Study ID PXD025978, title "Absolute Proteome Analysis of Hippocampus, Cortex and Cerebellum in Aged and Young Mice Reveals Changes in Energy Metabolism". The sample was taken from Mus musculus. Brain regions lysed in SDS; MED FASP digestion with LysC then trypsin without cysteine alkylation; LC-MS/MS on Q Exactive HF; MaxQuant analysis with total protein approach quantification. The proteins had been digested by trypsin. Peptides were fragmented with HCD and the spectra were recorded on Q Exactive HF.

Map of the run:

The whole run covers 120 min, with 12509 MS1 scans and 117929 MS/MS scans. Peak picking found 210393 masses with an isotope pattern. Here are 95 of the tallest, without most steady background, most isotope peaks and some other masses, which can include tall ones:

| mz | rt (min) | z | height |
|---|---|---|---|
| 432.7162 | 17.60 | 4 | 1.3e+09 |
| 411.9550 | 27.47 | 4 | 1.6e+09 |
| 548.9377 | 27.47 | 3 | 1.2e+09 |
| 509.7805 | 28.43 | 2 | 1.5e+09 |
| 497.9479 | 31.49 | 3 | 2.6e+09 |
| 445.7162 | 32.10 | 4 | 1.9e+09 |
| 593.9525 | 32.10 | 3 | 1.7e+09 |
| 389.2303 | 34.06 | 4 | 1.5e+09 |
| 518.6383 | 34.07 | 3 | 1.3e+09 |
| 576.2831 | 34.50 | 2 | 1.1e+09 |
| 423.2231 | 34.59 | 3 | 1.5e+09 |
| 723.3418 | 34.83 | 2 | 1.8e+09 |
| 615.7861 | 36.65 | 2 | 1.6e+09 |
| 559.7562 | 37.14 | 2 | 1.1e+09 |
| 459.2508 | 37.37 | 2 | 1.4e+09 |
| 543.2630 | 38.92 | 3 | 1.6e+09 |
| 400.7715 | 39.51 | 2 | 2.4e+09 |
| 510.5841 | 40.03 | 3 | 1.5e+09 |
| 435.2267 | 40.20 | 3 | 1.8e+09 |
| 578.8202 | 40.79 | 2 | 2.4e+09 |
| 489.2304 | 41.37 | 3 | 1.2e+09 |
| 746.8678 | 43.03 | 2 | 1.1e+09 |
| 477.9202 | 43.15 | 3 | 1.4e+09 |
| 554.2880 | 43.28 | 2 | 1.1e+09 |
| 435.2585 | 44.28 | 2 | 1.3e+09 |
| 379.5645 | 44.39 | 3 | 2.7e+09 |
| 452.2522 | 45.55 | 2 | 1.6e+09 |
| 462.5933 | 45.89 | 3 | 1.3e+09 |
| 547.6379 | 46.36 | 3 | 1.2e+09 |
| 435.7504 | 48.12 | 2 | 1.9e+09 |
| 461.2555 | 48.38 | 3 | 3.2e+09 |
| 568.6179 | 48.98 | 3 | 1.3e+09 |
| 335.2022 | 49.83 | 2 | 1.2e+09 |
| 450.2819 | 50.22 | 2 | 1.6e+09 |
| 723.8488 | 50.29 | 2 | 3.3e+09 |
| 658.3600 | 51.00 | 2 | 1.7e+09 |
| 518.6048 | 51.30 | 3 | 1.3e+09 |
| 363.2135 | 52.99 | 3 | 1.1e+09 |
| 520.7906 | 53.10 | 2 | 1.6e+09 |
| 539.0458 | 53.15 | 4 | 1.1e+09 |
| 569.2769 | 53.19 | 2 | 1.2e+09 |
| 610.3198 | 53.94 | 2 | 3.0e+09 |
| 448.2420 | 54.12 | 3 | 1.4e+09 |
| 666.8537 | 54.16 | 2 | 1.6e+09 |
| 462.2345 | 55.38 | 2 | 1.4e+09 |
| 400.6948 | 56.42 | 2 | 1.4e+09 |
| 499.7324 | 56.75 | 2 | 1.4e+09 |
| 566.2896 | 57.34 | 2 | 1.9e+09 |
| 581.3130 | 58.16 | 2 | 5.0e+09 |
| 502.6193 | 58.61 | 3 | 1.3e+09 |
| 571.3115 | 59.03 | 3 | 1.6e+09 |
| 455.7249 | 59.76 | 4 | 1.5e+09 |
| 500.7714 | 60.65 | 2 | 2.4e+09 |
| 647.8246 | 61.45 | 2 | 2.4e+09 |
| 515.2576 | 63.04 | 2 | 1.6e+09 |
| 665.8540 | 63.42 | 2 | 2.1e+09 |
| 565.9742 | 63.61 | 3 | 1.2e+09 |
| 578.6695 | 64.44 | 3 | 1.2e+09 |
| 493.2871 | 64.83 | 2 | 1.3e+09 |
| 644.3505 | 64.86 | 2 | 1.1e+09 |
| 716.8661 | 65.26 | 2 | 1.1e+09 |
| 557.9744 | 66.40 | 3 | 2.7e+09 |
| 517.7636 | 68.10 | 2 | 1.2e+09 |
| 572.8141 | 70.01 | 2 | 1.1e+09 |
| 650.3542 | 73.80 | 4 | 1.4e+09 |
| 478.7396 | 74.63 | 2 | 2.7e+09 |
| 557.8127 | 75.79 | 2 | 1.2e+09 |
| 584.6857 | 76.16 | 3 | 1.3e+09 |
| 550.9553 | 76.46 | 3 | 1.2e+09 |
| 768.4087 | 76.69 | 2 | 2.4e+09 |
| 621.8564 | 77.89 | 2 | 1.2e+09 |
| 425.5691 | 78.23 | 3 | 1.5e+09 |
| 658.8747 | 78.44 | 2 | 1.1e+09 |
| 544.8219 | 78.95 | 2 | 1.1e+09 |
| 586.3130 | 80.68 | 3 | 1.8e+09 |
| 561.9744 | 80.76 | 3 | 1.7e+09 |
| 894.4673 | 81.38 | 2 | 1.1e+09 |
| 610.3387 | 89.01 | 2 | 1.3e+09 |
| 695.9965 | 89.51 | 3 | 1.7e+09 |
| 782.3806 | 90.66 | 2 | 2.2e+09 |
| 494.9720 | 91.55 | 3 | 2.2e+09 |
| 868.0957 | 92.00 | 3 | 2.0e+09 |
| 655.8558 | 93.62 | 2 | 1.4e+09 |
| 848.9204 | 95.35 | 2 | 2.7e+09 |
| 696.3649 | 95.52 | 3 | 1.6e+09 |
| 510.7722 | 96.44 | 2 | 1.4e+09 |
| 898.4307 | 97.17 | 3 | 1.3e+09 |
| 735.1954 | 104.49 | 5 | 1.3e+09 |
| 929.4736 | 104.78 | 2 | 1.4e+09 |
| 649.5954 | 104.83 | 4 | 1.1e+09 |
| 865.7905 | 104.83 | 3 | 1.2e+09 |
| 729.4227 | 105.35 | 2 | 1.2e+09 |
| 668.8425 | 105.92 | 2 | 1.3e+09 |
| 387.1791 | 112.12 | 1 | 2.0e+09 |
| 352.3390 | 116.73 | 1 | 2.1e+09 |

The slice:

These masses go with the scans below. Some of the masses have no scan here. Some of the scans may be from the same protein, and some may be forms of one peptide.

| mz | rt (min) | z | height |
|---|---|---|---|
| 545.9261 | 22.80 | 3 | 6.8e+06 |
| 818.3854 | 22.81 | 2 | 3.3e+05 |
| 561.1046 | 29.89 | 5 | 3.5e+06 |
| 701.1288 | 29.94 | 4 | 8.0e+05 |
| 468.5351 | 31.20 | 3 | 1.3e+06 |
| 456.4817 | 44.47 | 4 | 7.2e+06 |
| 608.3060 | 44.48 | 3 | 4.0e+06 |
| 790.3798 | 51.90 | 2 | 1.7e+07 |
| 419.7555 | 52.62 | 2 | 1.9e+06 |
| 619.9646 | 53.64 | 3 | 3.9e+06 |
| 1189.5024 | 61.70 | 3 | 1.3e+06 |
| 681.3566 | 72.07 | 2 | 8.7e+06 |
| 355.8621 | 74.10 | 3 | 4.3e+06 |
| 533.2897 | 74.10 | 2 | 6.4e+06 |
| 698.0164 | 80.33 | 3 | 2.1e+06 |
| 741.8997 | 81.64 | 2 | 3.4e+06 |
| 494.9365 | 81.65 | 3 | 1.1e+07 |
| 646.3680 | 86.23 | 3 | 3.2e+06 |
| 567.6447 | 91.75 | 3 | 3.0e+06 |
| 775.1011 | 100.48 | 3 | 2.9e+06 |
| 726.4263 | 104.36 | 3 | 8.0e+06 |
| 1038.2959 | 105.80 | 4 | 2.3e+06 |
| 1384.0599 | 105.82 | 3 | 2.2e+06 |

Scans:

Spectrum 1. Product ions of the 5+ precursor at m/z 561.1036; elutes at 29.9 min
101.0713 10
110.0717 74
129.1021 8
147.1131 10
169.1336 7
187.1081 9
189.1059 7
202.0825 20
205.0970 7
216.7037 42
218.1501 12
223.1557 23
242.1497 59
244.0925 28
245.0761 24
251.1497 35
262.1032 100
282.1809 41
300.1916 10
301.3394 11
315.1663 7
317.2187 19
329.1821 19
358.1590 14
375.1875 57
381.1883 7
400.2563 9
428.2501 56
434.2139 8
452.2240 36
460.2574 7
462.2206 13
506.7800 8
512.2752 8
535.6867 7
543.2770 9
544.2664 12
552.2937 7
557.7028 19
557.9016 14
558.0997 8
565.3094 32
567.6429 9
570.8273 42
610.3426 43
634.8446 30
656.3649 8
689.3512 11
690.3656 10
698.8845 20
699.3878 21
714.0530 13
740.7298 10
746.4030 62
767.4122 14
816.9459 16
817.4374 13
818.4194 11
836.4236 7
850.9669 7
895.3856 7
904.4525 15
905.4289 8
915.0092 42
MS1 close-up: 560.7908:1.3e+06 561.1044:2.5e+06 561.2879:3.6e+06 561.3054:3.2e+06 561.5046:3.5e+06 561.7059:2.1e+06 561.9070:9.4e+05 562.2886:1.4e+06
Marked peaks: 147.1131 y1 +K; 570.8273 y10++; 698.8845 y12++ +QQ; 816.9459 y14++ +VH; 915.0092 y16++ +PV; 610.3426 y16+++; 714.0530 y19+++ +SSH; 746.4030 y20+++ +P; 251.1497 b2 +HL; 452.2240 b4 +SN; 565.3094 b5 +L; 836.4236 b8 +PSS; 634.8446 b12++; 129.1021 y1-H2O; 690.3656 y12-NH3++; 434.2139 b4-H2O; 818.4194 b8-H2O; 223.1557 a2; 557.7028 precursor-NH3^5; 202.0825 SN internal; 315.1663 LSN internal; 428.2501 LSNL internal; 101.0713 immonium Q; 110.0717 immonium H; 557.9016 precursor-NH3^5 iso1; 558.0997 precursor-NH3^5 iso2; 699.3878 y12++ iso1
Putative peptide: HLSNLPSSHPVVHQQPARSEVPRTK
ID confidence: firm
Source protein: APC membrane recruitment protein 2 (Amer2, Q8CCJ4)

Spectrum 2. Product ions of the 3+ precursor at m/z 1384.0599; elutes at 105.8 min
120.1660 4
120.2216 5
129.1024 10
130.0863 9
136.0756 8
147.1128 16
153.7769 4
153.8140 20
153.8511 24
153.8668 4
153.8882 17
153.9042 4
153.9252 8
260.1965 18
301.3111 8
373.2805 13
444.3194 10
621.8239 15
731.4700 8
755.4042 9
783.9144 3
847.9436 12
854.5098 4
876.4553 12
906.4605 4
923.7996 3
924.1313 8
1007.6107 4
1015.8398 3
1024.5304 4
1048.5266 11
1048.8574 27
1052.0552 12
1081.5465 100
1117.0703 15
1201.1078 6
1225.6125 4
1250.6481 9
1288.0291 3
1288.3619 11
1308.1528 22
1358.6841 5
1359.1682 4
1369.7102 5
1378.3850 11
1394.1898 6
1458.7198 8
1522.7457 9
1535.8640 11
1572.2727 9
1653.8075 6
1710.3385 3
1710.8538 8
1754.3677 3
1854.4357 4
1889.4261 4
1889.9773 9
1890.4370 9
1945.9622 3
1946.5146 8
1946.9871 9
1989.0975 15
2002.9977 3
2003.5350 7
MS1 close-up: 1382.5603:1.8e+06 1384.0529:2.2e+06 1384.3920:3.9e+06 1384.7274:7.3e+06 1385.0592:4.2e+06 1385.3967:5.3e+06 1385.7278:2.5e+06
Marked peaks: 147.1128 y1 +K; 260.1965 y2 +L; 373.2805 y3 +L; 444.3194 y4 +A; 731.4700 y7 +SSL; 1007.6107 y9 +YI; 1535.8640 y14; 1989.0975 y19; 1288.0291 y38+++; 621.8239 b11++; 755.4042 b14++ +PGL; 783.9144 b15++ +G; 847.9436 b16++ +Q; 876.4553 b17++ +G; 1081.5465 b21++; 1117.0703 b22++ +A; 1201.1078 b24++ +PA; 1250.6481 b25++ +V; 1308.1528 b26++ +D; 1358.6841 b27++ +T; 1394.1898 b28++ +A; 1458.7198 b29++ +E; 1522.7457 b30++ +Q; 1572.2727 b31++ +V; 1653.8075 b32++ +Y; 1710.3385 b33++ +I; 129.1024 y1-H2O; 130.0863 y1-NH3; 1225.6125 b11-NH3; 1378.3850 precursor-NH3+++; 136.0756 immonium Y; 1288.3619 y38+++ iso1; 1710.8538 b33++ iso1
Putative peptide: (ac)-MDRLLRLGGGMPGLGQGPPTDAPAVDTAEQVYISSLALLK
ID confidence: firm
Source protein: 26S proteasome non-ATPase regulatory subunit 14 (Psmd14, O35593)

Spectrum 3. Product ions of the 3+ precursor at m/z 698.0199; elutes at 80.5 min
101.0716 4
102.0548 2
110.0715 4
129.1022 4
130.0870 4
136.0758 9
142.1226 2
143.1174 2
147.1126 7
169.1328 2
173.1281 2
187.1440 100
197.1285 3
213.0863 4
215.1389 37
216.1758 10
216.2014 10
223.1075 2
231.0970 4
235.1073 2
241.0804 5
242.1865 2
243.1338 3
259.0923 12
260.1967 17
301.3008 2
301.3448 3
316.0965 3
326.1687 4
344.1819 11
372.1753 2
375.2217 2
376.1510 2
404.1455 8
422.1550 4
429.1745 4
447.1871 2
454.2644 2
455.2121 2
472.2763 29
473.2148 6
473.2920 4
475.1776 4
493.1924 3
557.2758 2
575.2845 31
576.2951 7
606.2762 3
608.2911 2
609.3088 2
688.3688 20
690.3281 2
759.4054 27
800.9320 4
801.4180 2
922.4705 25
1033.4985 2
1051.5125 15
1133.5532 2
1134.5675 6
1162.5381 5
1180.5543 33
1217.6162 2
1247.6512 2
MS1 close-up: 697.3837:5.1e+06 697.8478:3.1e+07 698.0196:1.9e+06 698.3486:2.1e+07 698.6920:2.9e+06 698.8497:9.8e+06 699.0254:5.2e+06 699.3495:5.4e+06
Marked peaks: no ion series assigned
Putative peptide: not identified

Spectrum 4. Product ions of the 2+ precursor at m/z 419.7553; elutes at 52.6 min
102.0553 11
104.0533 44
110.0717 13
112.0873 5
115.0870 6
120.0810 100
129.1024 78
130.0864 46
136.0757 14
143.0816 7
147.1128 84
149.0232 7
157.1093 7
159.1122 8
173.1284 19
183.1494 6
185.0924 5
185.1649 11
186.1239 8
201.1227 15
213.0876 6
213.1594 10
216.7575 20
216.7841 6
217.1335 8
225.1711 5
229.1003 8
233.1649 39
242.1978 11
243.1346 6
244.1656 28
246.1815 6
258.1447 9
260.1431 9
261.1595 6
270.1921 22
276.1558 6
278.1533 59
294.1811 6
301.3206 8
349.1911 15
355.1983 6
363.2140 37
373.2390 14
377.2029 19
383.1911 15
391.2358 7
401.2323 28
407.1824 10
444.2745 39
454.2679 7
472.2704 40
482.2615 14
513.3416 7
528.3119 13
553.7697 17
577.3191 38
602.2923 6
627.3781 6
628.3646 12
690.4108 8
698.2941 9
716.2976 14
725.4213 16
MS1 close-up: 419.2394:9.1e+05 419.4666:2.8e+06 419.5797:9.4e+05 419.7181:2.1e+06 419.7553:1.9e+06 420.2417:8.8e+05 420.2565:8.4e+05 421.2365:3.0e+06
Marked peaks: 147.1128 y1 +K; 244.1656 y2 +P; 513.3416 y5 +GIV; 628.3646 y6 +D; 725.4213 y7 +P; 363.2140 y7++; 383.1911 b4; 129.1024 y1-H2O; 130.0864 y1-NH3; 183.1494 a2; 355.1983 a4; 482.2615 PDGIV internal
Putative peptide: IPDGIVPK
ID confidence: firm
Source protein: Calsyntenin-2 (Clstn2, Q9ER65)

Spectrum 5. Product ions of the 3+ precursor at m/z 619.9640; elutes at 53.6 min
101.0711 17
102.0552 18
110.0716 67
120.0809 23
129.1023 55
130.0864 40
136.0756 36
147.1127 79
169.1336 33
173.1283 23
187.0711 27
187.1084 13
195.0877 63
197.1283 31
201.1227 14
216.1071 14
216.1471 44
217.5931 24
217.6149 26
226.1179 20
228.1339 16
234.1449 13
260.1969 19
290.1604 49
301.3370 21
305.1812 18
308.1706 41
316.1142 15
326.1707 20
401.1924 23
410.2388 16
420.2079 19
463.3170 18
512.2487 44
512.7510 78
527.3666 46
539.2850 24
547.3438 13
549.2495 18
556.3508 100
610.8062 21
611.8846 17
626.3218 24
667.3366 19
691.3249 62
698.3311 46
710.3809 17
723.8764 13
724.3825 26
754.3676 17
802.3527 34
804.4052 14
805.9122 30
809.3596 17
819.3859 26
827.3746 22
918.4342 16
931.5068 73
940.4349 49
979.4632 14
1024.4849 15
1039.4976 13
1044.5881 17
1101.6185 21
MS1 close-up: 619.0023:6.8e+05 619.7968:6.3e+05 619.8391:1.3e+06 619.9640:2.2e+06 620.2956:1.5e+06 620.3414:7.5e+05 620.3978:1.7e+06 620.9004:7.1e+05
Marked peaks: 147.1127 y1 +K; 234.1449 y2 +S; 305.1812 y3 +A; 420.2079 y4 +D; 549.2495 y5 +E; 691.3249 y7 +AA; 819.3859 y8 +Q; 226.1179 b3 +PGA; 410.2388 b5 +AL; 539.2850 b6 +E; 754.3676 b9 +SGA; 940.4349 b11 +GE; 1039.4976 b12 +V; 129.1023 y1-H2O; 130.0864 y1-NH3; 802.3527 y8-NH3; 401.1924 y8-H2O++; 316.1142 AED internal; 101.0711 immonium Q; 102.0552 immonium E
Putative peptide: PGAALESGAGEVQAAEDASK
ID confidence: firm
Source protein: APC membrane recruitment protein 2 (Amer2, Q8CCJ4)

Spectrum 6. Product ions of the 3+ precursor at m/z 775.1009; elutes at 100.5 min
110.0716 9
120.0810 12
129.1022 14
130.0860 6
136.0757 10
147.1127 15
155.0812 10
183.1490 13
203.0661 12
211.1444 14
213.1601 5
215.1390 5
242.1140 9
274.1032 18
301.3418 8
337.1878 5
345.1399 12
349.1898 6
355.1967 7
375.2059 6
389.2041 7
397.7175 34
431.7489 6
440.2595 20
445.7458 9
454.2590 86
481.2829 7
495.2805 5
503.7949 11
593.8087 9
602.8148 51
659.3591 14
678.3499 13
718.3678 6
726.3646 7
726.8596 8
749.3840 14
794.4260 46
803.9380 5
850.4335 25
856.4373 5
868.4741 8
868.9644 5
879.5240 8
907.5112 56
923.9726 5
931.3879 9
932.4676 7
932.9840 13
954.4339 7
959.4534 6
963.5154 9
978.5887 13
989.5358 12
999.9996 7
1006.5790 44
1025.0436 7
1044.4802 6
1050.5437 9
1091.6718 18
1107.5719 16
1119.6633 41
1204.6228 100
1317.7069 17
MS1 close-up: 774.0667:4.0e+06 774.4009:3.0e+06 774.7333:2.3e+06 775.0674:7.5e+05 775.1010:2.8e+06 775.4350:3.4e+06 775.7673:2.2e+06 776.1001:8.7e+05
Marked peaks: 147.1127 y1 +K; 349.1898 y3 +CV; 678.3499 y6 +SLE; 749.3840 y7 +A; 850.4335 y8 +T; 963.5154 y9 +L; 1050.5437 y10 +S; 1107.5719 y11 +G; 1204.6228 y12 +P; 602.8148 y12++; 1317.7069 y13 +L; 659.3591 y13++; 794.4260 b9; 397.7175 b9++; 907.5112 b10 +L; 454.2590 b10++; 1006.5790 b11 +V; 503.7949 b11++; 1119.6633 b12 +L; 129.1022 y1-H2O; 130.0860 y1-NH3; 593.8087 y12-H2O++; 389.2041 b9-NH3++; 445.7458 b10-NH3++; 495.2805 b11-NH3++; 978.5887 a11; 1091.6718 a12; 155.0812 GP internal; 183.1490 LP-CO internal; 211.1444 LP internal; 213.1601 LV internal; 215.1390 LT internal; 242.1140 PGS internal; 355.1967 LPGS internal
Putative peptide: AVRAAGPGNLVLPGSLTASLECVK
ID confidence: firm
Source protein: APC membrane recruitment protein 2 (Amer2, Q8CCJ4)

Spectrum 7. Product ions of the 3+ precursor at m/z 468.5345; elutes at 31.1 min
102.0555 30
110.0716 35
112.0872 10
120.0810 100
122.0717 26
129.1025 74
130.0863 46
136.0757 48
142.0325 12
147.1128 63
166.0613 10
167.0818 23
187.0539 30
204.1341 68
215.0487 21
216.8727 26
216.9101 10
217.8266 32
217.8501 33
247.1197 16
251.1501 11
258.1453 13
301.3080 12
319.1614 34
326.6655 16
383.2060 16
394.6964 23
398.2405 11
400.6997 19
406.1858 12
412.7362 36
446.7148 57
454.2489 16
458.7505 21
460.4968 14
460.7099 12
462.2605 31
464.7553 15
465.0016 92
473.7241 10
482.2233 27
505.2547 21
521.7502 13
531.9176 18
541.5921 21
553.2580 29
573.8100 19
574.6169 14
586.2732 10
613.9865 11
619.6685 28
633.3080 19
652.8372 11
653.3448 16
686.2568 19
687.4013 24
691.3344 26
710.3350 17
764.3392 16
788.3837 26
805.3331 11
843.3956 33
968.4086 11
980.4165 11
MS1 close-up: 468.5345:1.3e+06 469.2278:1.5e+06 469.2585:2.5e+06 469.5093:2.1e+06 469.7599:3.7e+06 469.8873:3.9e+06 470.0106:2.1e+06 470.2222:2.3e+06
Marked peaks: 147.1128 y1 +K; 204.1341 y2 +G; 319.1614 y3 +D; 482.2233 y4 +Y; 553.2580 y5 +A; 521.7502 y9++; 586.2732 y10++ +E; 129.1025 y1-H2O; 130.0863 y1-NH3; 215.0487 b2-H2O; 686.2568 b6-H2O; 102.0555 a1; 112.0872 immonium R-NH3; 120.0810 immonium F; 136.0757 immonium Y
Putative peptide: ECEERGFAYDGK
ID confidence: firm
Source protein: Neurolysin, mitochondrial (Nln, Q91YP2)

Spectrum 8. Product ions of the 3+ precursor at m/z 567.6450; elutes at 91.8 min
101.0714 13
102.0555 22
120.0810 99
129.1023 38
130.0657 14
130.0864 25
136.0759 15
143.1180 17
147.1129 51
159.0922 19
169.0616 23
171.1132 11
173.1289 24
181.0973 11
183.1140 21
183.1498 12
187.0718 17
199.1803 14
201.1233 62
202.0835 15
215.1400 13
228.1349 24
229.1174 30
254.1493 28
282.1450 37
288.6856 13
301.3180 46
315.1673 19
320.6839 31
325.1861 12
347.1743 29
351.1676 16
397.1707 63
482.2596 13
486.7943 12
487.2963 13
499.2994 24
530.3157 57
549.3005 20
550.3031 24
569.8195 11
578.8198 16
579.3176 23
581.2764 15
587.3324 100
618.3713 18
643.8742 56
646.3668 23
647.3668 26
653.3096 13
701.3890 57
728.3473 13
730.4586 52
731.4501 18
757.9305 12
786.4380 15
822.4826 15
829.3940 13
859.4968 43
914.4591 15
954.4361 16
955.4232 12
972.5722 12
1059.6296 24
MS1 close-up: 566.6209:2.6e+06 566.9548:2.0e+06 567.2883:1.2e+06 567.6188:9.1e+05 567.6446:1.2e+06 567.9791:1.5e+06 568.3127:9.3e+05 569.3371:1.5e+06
Marked peaks: 147.1129 y1 +K; 730.4586 y7; 859.4968 y8 +E; 972.5722 y9 +L; 486.7943 y9++; 1059.6296 y10 +S; 530.3157 y10++; 587.3324 y11++ +N; 643.8742 y12++ +I; 701.3890 y13++ +D; 757.9305 y14++ +L; 786.4380 y15++ +G; 187.0718 b2 +EG; 129.1023 y1-H2O; 130.0864 y1-NH3; 578.8198 y11-NH3++; 169.0616 b2-H2O; 282.1450 b3-H2O; 397.1707 b4-H2O; 954.4361 b9-NH3; 102.0555 a1; 143.1180 GL-CO internal; 171.1132 GL internal; 173.1289 SL-CO internal; 183.1140 SL-H2O internal; 201.1233 SL internal; 202.0835 NS internal; 228.1349 IN internal; 229.1174 LD internal; 315.1673 INS internal; 487.2963 y9++ iso1; 579.3176 y11-NH3++ iso1
Putative peptide: EGLDINSLESLGRGIK
ID confidence: firm
Source protein: Calsyntenin-2 (Clstn2, Q9ER65)

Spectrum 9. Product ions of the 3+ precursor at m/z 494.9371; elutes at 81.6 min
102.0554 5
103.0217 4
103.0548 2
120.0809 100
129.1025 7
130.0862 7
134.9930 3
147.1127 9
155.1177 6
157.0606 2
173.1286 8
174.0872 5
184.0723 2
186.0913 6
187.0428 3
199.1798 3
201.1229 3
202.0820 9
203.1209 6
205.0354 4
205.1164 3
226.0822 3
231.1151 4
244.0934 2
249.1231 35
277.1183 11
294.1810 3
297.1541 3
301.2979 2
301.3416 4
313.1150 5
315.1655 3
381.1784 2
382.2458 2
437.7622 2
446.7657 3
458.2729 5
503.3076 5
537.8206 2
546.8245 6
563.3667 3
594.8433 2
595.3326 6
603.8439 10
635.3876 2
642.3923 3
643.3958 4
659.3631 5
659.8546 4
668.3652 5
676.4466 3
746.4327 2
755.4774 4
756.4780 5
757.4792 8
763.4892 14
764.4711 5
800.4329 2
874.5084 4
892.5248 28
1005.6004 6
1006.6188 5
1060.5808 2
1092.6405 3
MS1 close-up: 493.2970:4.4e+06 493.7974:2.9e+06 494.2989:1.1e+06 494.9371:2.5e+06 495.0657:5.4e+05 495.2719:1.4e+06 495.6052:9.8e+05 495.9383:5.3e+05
Marked peaks: 147.1127 y1 +K; 294.1810 y2 +F; 563.3667 y4 +RL; 676.4466 y5 +L; 763.4892 y6 +S; 382.2458 y6++; 892.5248 y7 +E; 446.7657 y7++; 1005.6004 y8 +I; 503.3076 y8++; 1092.6405 y9 +S; 546.8245 y9++; 603.8439 y10++ +N; 668.3652 y11++ +E; 277.1183 b2 +FE; 129.1025 y1-H2O; 130.0862 y1-NH3; 874.5084 y7-H2O; 437.7622 y7-H2O++; 537.8206 y9-H2O++; 594.8433 y10-H2O++; 595.3326 y10-NH3++; 659.3631 y11-H2O++; 249.1231 a2; 173.1286 SI-CO internal; 174.0872 NS-CO internal; 184.0723 NS-H2O internal; 201.1229 SI internal; 202.0820 NS internal; 226.0822 EN-H2O internal; 244.0934 EN internal; 297.1541 NSI-H2O internal; 315.1655 NSI internal; 102.0554 immonium E; 120.0809 immonium F
Putative peptide: FENSIESLRLFK
ID confidence: firm
Source protein: Serine beta-lactamase-like protein LACTB, mitochondrial (Lactb, Q9EP89)

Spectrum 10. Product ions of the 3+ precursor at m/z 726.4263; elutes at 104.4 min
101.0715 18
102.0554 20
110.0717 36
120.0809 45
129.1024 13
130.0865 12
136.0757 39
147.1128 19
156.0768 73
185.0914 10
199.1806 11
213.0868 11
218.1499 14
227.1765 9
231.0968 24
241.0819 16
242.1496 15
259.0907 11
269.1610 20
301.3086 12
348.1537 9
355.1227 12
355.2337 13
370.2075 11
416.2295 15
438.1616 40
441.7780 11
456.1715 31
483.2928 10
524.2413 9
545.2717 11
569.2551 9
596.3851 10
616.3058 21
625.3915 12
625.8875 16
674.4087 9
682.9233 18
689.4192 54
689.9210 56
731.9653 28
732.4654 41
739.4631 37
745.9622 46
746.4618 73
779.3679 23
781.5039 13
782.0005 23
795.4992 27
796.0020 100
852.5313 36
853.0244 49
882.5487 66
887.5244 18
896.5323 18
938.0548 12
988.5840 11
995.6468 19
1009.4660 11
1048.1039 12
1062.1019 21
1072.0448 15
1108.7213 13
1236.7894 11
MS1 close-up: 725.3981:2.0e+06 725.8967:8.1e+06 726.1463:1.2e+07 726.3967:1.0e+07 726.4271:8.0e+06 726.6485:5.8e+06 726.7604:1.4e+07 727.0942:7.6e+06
Marked peaks: 147.1128 y1 +K; 218.1499 y2 +A; 882.5487 y8; 441.7780 y8++; 995.6468 y9 +L; 1108.7213 y10 +L; 1236.7894 y11 +Q; 682.9233 y12++ +Q; 739.4631 y13++ +L; 796.0020 y14++ +I; 259.0907 b2 +EE; 129.1024 y1-H2O; 130.0865 y1-NH3; 674.4087 y12-NH3++; 241.0819 b2-H2O; 355.1227 b3-H2O; 456.1715 b4-H2O; 569.2551 b5-H2O; 102.0554 a1; 231.0968 a2; 355.2337 ILQ internal; 370.2075 LQQ internal; 483.2928 ILQQ internal; 101.0715 immonium Q
Putative peptide: EENTIILQQLLPLRAQVAK
ID confidence: firm
Source protein: Neurolysin, mitochondrial (Nln, Q91YP2)

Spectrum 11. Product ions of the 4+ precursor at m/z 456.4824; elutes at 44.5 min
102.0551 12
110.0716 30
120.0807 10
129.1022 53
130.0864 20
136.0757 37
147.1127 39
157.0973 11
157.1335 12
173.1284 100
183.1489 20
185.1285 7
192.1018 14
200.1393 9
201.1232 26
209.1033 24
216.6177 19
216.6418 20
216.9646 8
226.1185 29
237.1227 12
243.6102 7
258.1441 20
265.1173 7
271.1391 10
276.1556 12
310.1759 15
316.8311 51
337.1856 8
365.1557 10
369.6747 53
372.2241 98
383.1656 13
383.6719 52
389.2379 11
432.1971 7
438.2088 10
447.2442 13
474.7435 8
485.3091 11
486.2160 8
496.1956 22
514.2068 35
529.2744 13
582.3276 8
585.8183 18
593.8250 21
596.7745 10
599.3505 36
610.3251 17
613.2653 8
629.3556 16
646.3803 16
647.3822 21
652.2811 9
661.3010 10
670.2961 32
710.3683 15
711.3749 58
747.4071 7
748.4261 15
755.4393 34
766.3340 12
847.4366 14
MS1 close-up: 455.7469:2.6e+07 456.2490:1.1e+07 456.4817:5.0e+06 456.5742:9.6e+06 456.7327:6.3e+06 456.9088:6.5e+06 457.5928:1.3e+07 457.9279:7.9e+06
Marked peaks: 147.1127 y1 +K; 276.1556 y2 +E; 389.2379 y3 +L; 847.4366 y7; 766.3340 b6; 383.6719 b6++; 432.1971 b7++ +P; 596.7745 b10++ +ITD; 661.3010 b11++ +E; 129.1022 y1-H2O; 130.0864 y1-NH3; 258.1441 y2-H2O; 102.0551 immonium E; 110.0716 immonium H; 136.0757 immonium Y
Putative peptide: HYRDGHPITDELLEK
ID confidence: firm
Source protein: Neurolysin, mitochondrial (Nln, Q91YP2)
Likely co-fragmented peptide: AHSSMVGVNLPQK (3+, m/z 456.57): 209.1033 b2; 372.2241 y3; 383.1656 b4; 485.3091 y4; 514.2068 b5; 599.3505 y5; 670.2961 b7; 755.4393 y7

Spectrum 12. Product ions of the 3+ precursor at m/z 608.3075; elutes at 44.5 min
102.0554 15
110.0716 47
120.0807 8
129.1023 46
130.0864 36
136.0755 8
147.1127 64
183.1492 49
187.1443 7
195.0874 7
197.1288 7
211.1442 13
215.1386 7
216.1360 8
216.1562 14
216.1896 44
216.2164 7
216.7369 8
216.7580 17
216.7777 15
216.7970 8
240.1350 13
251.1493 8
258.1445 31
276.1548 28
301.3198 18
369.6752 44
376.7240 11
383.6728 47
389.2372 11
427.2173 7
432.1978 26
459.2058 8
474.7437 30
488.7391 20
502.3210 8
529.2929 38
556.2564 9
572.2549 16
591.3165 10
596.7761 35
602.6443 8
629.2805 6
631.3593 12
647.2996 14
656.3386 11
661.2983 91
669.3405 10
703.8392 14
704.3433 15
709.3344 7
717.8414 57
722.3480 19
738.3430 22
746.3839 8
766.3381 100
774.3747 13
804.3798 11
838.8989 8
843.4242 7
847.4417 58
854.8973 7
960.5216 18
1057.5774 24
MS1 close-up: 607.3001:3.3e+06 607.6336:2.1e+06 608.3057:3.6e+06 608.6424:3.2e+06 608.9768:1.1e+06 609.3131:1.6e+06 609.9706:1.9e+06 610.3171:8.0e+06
The same neutral mass as scan 11, in a different charge state and at about the same time. Recurring here: that scan's b6++, b7++, b10++, b11++, y1, y2, y3 and y7.
Marked peaks: 147.1127 y1 +K; 276.1548 y2 +E; 389.2372 y3 +L; 502.3210 y4 +L; 631.3593 y5 +E; 746.3839 y6 +D; 847.4417 y7 +T; 960.5216 y8 +I; 1057.5774 y9 +P; 529.2929 y9++; 843.4242 y14++; 572.2549 b4; 629.2805 b5 +G; 766.3381 b6 +H; 383.6728 b6++; 432.1978 b7++ +P; 488.7391 b8++ +I; 596.7761 b10++ +TD; 661.2983 b11++ +E; 717.8414 b12++ +L; 774.3747 b13++ +L; 838.8989 b14++ +E; 129.1023 y1-H2O; 130.0864 y1-NH3; 258.1445 y2-H2O; 709.3344 b12-NH3++; 738.3430 a6; 183.1492 PI-CO internal; 187.1443 IT-CO internal; 195.0874 GH internal; 197.1288 IT-H2O internal; 211.1442 PI internal; 215.1386 IT internal; 427.2173 PITD internal; 459.2058 ITDE internal; 556.2564 PITDE internal; 669.3405 PITDEL internal; 102.0554 immonium E; 110.0716 immonium H; 136.0755 immonium Y
Putative peptide: HYRDGHPITDELLEK
ID confidence: firm
Source protein: Neurolysin, mitochondrial (Nln, Q91YP2)

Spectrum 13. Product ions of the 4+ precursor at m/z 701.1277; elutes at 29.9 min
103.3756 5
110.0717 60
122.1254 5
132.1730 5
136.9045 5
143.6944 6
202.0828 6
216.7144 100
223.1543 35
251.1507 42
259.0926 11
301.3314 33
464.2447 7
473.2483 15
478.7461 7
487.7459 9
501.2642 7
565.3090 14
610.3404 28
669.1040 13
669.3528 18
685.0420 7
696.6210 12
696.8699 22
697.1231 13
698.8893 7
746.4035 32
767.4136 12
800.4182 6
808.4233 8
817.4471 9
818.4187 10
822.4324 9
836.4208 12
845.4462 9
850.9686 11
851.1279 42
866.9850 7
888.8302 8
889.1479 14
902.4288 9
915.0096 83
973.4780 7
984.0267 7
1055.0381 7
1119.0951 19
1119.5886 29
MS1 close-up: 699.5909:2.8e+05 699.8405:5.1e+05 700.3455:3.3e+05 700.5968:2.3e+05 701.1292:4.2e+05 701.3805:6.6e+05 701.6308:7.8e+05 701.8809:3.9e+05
The same neutral mass as scan 1, at another charge and at about the same time. Shared peaks include that scan's b2, b5, b8, y12++, y16++, y16+++ and y20+++.
Marked peaks: 698.8893 y12++; 915.0096 y16++; 610.3404 y16+++; 685.0420 y18+++ +SH; 1119.0951 y20++ +PS; 746.4035 y20+++; 851.1279 y23+++ +SNL; 888.8302 y24+++ +L; 251.1507 b2 +HL; 565.3090 b5 +SNL; 836.4208 b8 +PSS; 973.4780 b9 +H; 767.4136 b14++; 808.4233 y14-NH3++; 818.4187 b8-H2O; 822.4324 b15-H2O++; 223.1543 a2; 696.6210 precursor-H2O++++; 696.8699 precursor-NH3++++; 202.0828 SN internal; 110.0717 immonium H; 697.1231 precursor-NH3++++ iso1; 1119.5886 y20++ iso1
Putative peptide: HLSNLPSSHPVVHQQPARSEVPRTK
ID confidence: good
Source protein: APC membrane recruitment protein 2 (Amer2, Q8CCJ4)

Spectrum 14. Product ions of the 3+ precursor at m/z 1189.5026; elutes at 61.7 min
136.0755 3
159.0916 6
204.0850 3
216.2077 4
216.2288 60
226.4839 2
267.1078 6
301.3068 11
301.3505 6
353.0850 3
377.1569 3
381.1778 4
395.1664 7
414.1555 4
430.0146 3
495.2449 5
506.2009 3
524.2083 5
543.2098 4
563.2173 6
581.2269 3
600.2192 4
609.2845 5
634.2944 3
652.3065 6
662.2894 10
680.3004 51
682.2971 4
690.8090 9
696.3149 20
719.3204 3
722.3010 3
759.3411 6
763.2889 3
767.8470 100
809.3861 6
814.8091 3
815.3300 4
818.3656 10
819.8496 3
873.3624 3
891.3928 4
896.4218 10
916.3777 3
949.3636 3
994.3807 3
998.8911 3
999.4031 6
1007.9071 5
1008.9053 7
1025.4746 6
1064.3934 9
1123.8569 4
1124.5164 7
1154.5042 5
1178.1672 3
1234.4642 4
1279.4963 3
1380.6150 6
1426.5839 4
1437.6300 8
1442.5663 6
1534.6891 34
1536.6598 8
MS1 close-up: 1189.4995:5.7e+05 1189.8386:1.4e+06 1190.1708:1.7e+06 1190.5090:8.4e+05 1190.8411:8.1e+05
Marked peaks: 495.2449 y5; 609.2845 y6 +N; 696.3149 y7 +S; 809.3861 y8 +I; 896.4218 y9 +S; 1025.4746 y10 +E; 1154.5042 y11 +E; 1380.6150 y13 +PE; 690.8090 y13++; 1437.6300 y14 +G; 719.3204 y14++; 1534.6891 y15 +P; 767.8470 y15++; 818.3656 y16++ +T; 267.1078 b2 +EH; 395.1664 b3 +Q; 524.2083 b4 +E; 581.2269 b5 +G; 680.3004 b6 +V; 891.3928 b8 +PN; 1279.4963 b12; 1442.5663 b13 +Y; 1536.6598 b28++; 682.2971 y13-NH3++; 377.1569 b3-H2O; 506.2009 b4-H2O; 563.2173 b5-H2O; 662.2894 b6-H2O; 759.3411 b7-H2O; 1007.9071 b18-H2O++; 652.3065 a6; 381.1778 PGPE internal; 136.0755 immonium Y; 159.0916 immonium W
Putative peptide: EHQEGVPNSDEGYWDSTTPGPEEESISNSSSSK
ID confidence: firm
Source protein: APC membrane recruitment protein 2 (Amer2, Q8CCJ4)

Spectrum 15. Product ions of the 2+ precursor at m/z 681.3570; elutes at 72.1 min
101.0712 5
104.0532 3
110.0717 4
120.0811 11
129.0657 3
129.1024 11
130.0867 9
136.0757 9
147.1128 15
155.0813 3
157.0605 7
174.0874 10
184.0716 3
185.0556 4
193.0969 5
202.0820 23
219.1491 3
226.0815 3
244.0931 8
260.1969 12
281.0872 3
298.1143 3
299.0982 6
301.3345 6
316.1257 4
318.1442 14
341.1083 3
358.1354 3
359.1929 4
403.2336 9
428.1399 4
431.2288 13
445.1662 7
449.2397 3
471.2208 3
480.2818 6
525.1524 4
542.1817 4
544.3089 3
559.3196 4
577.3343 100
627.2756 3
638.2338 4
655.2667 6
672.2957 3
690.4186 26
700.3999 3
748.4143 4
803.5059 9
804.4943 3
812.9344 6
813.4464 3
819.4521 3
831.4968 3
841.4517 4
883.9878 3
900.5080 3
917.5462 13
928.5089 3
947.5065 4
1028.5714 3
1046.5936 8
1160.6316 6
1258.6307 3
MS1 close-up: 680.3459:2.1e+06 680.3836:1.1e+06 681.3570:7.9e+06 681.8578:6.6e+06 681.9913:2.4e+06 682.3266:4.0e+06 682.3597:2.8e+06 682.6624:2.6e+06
Marked peaks: 147.1128 y1 +K; 260.1969 y2 +L; 480.2818 y4 +GY; 577.3343 y5 +P; 690.4186 y6 +L; 803.5059 y7 +L; 917.5462 y8 +N; 1046.5936 y9 +E; 1160.6316 y10 +N; 202.0820 b2 +NS; 316.1257 b3 +N; 445.1662 b4 +E; 672.2957 b6 +NL; 129.1024 y1-H2O; 130.0867 y1-NH3; 1028.5714 y9-H2O; 184.0716 b2-H2O; 185.0556 b2-NH3; 298.1143 b3-H2O; 299.0982 b3-NH3; 428.1399 b4-NH3; 542.1817 b5-NH3; 655.2667 b6-NH3; 174.0874 a2; 155.0813 PG internal; 226.0815 NE-H2O internal; 244.0931 NE internal; 318.1442 PGY internal; 358.1354 NEN internal; 431.2288 LPGY internal; 471.2208 NENL internal; 136.0757 immonium Y
Putative peptide: NSNENLLPGYLK
ID confidence: firm
Source protein: Serine beta-lactamase-like protein LACTB, mitochondrial (Lactb, Q9EP89)

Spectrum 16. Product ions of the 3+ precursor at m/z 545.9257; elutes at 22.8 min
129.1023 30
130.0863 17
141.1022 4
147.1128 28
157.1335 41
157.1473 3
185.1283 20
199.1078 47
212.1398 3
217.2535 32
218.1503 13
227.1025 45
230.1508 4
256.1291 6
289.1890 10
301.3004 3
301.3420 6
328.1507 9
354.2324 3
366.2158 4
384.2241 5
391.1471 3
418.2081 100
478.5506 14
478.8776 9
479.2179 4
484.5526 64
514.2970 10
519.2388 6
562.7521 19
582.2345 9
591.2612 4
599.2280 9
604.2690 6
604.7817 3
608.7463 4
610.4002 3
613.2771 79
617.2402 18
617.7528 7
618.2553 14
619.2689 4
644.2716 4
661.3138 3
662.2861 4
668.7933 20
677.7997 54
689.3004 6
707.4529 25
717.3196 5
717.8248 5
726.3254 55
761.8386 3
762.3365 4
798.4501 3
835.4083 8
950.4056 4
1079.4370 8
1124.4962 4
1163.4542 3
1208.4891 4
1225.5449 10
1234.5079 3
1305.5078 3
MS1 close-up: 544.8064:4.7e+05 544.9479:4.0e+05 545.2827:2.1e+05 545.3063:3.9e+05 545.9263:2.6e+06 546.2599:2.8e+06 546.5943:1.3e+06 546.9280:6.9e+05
Marked peaks: 147.1128 y1 +K; 218.1503 y2 +A; 289.1890 y3 +A; 835.4083 y8; 418.2081 y8++; 519.2388 y10++ +SD; 1124.4962 y11 +S; 562.7521 y11++; 1225.5449 y12 +T; 613.2771 y12++; 677.7997 y13++ +E; 726.3254 y14++ +P; 484.5526 y14+++; 761.8386 y15++ +A; 185.1283 b2 +LA; 129.1023 y1-H2O; 130.0863 y1-NH3; 604.2690 y12-H2O++; 668.7933 y13-H2O++; 717.3196 y14-H2O++; 157.1335 a2; 199.1078 PE-CO internal; 227.1025 PE internal; 328.1507 PET internal; 391.1471 TSSD internal; 617.2402 PETSSD internal; 717.8248 y14-H2O++ iso1; 762.3365 y15++ iso1
Putative peptide: LAPETSSDTRCGEAAK
ID confidence: firm
Source protein: APC membrane recruitment protein 2 (Amer2, Q8CCJ4)

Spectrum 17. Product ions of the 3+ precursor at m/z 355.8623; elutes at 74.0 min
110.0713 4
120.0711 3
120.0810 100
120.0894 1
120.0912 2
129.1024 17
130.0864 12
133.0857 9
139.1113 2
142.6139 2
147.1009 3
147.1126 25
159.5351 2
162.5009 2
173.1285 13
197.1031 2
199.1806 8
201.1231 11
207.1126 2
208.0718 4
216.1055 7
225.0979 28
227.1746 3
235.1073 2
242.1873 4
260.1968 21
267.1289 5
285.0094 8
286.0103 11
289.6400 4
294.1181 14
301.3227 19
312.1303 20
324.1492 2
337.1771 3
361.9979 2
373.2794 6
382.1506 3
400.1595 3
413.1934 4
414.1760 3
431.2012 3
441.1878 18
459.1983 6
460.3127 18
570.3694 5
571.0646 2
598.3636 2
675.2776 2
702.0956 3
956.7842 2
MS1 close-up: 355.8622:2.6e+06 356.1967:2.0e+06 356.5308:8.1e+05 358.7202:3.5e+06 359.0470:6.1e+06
Marked peaks: 147.1126 y1 +K; 260.1968 y2 +L; 373.2794 y3 +L; 460.3127 y4 +S; 225.0979 b2 +SH; 312.1303 b3 +S; 459.1983 b4 +F; 129.1024 y1-H2O; 130.0864 y1-NH3; 242.1873 y2-H2O; 294.1181 b3-H2O; 441.1878 b4-H2O; 197.1031 a2; 431.2012 a4; 173.1285 SL-CO internal; 199.1806 LL-CO internal; 201.1231 SL internal; 207.1126 SF-CO internal; 227.1746 LL internal; 235.1073 SF internal; 110.0713 immonium H; 120.0810 immonium F
Putative peptide: SHSFFSLLK
ID confidence: firm
Source protein: APC membrane recruitment protein 2 (Amer2, Q8CCJ4)

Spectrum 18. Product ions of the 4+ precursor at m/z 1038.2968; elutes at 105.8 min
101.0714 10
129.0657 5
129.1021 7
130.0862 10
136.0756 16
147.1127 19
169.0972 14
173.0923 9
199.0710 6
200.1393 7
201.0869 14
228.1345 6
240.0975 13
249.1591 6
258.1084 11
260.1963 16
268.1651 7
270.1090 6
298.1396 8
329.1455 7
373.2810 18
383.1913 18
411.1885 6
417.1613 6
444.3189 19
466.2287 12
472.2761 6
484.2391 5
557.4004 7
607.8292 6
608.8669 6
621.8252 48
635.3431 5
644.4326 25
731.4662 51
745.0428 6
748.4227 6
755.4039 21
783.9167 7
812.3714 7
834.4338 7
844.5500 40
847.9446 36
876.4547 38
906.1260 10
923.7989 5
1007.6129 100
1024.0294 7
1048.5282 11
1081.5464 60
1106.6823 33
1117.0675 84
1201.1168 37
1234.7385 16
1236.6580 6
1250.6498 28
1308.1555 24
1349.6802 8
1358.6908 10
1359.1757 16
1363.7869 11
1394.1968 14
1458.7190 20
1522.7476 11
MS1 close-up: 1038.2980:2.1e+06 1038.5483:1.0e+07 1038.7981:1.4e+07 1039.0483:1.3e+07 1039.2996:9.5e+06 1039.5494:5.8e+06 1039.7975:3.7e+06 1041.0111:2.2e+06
Same neutral mass as scan 2, at another charge and at about the same time. The peaks in common include scan 2's b29++, b30++, y1, y2, y3, y4, y7 and y9.
Marked peaks: 147.1127 y1 +K; 260.1963 y2 +L; 373.2810 y3 +L; 444.3189 y4 +A; 557.4004 y5 +L; 644.4326 y6 +S; 731.4662 y7 +S; 844.5500 y8 +I; 1007.6129 y9 +Y; 1106.6823 y10 +V; 1234.7385 y11 +Q; 1363.7869 y12 +E; 621.8252 b11++; 755.4039 b14++ +PGL; 783.9167 b15++ +G; 847.9446 b16++ +Q; 876.4547 b17++ +G; 1024.0294 b20++ +PPT; 1081.5464 b21++ +D; 1117.0675 b22++ +A; 745.0428 b22+++; 1201.1168 b24++ +PA; 1250.6498 b25++ +V; 1308.1555 b26++ +D; 1358.6908 b27++ +T; 906.1260 b27+++; 1394.1968 b28++ +A; 1458.7190 b29++ +E; 1522.7476 b30++ +Q; 1048.5282 b31+++ +V; 129.1021 y1-H2O; 130.0862 y1-NH3; 608.8669 y11-H2O++; 1349.6802 b27-H2O++; 169.0972 AP internal; 173.0923 TA internal; 200.1393 QV-CO internal; 201.0869 AE internal; 228.1345 QV internal; 240.0975 EQ-H2O internal; 258.1084 EQ internal; 268.1651 PGL internal; 329.1455 AEQ internal; 383.1913 PAVD internal; 411.1885 PPTD internal; 417.1613 DTAE internal; 484.2391 PAVDT internal; 101.0714 immonium Q; 136.0756 immonium Y
Putative peptide: (ac)-MDRLLRLGGGMPGLGQGPPTDAPAVDTAEQVYISSLALLK
ID confidence: firm
Source protein: 26S proteasome non-ATPase regulatory subunit 14 (Psmd14, O35593)

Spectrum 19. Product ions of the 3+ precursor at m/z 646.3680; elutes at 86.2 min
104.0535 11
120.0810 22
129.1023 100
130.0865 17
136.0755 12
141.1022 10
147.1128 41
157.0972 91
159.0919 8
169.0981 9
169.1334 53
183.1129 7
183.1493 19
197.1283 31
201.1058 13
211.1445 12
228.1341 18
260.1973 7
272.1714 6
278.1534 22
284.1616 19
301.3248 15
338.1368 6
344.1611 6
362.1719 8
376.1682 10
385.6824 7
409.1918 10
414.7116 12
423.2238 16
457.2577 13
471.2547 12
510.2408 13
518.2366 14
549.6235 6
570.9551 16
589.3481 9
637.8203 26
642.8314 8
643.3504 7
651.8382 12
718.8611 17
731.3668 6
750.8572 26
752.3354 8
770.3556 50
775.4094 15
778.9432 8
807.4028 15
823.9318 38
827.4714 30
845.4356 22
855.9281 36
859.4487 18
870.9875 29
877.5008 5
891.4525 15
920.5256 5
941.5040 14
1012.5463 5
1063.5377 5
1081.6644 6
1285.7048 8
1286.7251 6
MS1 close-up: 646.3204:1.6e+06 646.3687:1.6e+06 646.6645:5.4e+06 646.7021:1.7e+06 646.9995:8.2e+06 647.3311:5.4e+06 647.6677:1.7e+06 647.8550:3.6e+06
Marked peaks: 147.1128 y1 +K; 260.1973 y2 +L; 1081.6644 y10; 778.9432 y15++; 827.4714 y16++ +P; 870.9875 y17++ +S; 920.5256 y18++ +V; 197.1283 b2 +PV; 284.1616 b3 +S; 129.1023 y1-H2O; 130.0865 y1-NH3; 169.1334 a2
Putative peptide: PVSPGTITCPLRTPGSLLK
ID confidence: good
Source protein: APC membrane recruitment protein 2 (Amer2, Q8CCJ4)

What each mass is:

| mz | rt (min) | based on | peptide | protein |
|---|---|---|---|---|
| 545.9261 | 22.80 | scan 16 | LAPETSSDTRCGEAAK | Amer2 |
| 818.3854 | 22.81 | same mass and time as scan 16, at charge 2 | LAPETSSDTRCGEAAK | Amer2 |
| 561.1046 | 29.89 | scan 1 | HLSNLPSSHPVVHQQPARSEVPRTK | Amer2 |
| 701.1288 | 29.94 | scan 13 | HLSNLPSSHPVVHQQPARSEVPRTK | Amer2 |
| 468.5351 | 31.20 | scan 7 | ECEERGFAYDGK | Nln |
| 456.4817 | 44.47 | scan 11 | HYRDGHPITDELLEK | Nln |
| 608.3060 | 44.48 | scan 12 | HYRDGHPITDELLEK | Nln |
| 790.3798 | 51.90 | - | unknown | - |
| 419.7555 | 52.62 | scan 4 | IPDGIVPK | Clstn2 |
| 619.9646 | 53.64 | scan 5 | PGAALESGAGEVQAAEDASK | Amer2 |
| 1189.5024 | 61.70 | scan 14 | EHQEGVPNSDEGYWDSTTPGPEEESISNSSSSK | Amer2 |
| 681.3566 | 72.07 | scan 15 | NSNENLLPGYLK | Lactb |
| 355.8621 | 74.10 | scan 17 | SHSFFSLLK | Amer2 |
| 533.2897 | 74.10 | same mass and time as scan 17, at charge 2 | SHSFFSLLK | Amer2 |
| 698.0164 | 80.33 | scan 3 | unknown | - |
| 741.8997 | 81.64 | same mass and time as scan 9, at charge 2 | FENSIESLRLFK | Lactb |
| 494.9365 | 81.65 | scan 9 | FENSIESLRLFK | Lactb |
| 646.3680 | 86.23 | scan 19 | PVSPGTITCPLRTPGSLLK | Amer2 |
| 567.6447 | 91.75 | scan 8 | EGLDINSLESLGRGIK | Clstn2 |
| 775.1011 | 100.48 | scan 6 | AVRAAGPGNLVLPGSLTASLECVK | Amer2 |
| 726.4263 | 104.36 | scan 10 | EENTIILQQLLPLRAQVAK | Nln |
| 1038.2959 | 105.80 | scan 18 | (ac)-MDRLLRLGGGMPGLGQGPPTDAPAVDTAEQVYISSLALLK | Psmd14 |
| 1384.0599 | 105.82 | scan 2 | (ac)-MDRLLRLGGGMPGLGQGPPTDAPAVDTAEQVYISSLALLK | Psmd14 |

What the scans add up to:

- Scans 1, 5, 6, 13, 14, 16, 17 and 19: 7 peptides of APC membrane recruitment protein 2 (Amer2, Q8CCJ4). These scans cover residues 152-160, 209-232, 303-322, 469-484, 513-545, 587-605 and 615-639 of its 672 residues.
- Scans 4 and 8: 2 peptides of Calsyntenin-2 (Clstn2, Q9ER65). These scans cover residues 368-375 and 545-560 of its 966 residues.
- Scans 7, 10, 11 and 12: 3 peptides of Neurolysin, mitochondrial (Nln, Q91YP2). These scans cover residues 274-292, 344-355 and 548-562 of its 704 residues.
- Scans 9 and 15: 2 peptides of Serine beta-lactamase-like protein LACTB, mitochondrial (Lactb, Q9EP89). These scans cover residues 302-313 and 429-440 of its 551 residues.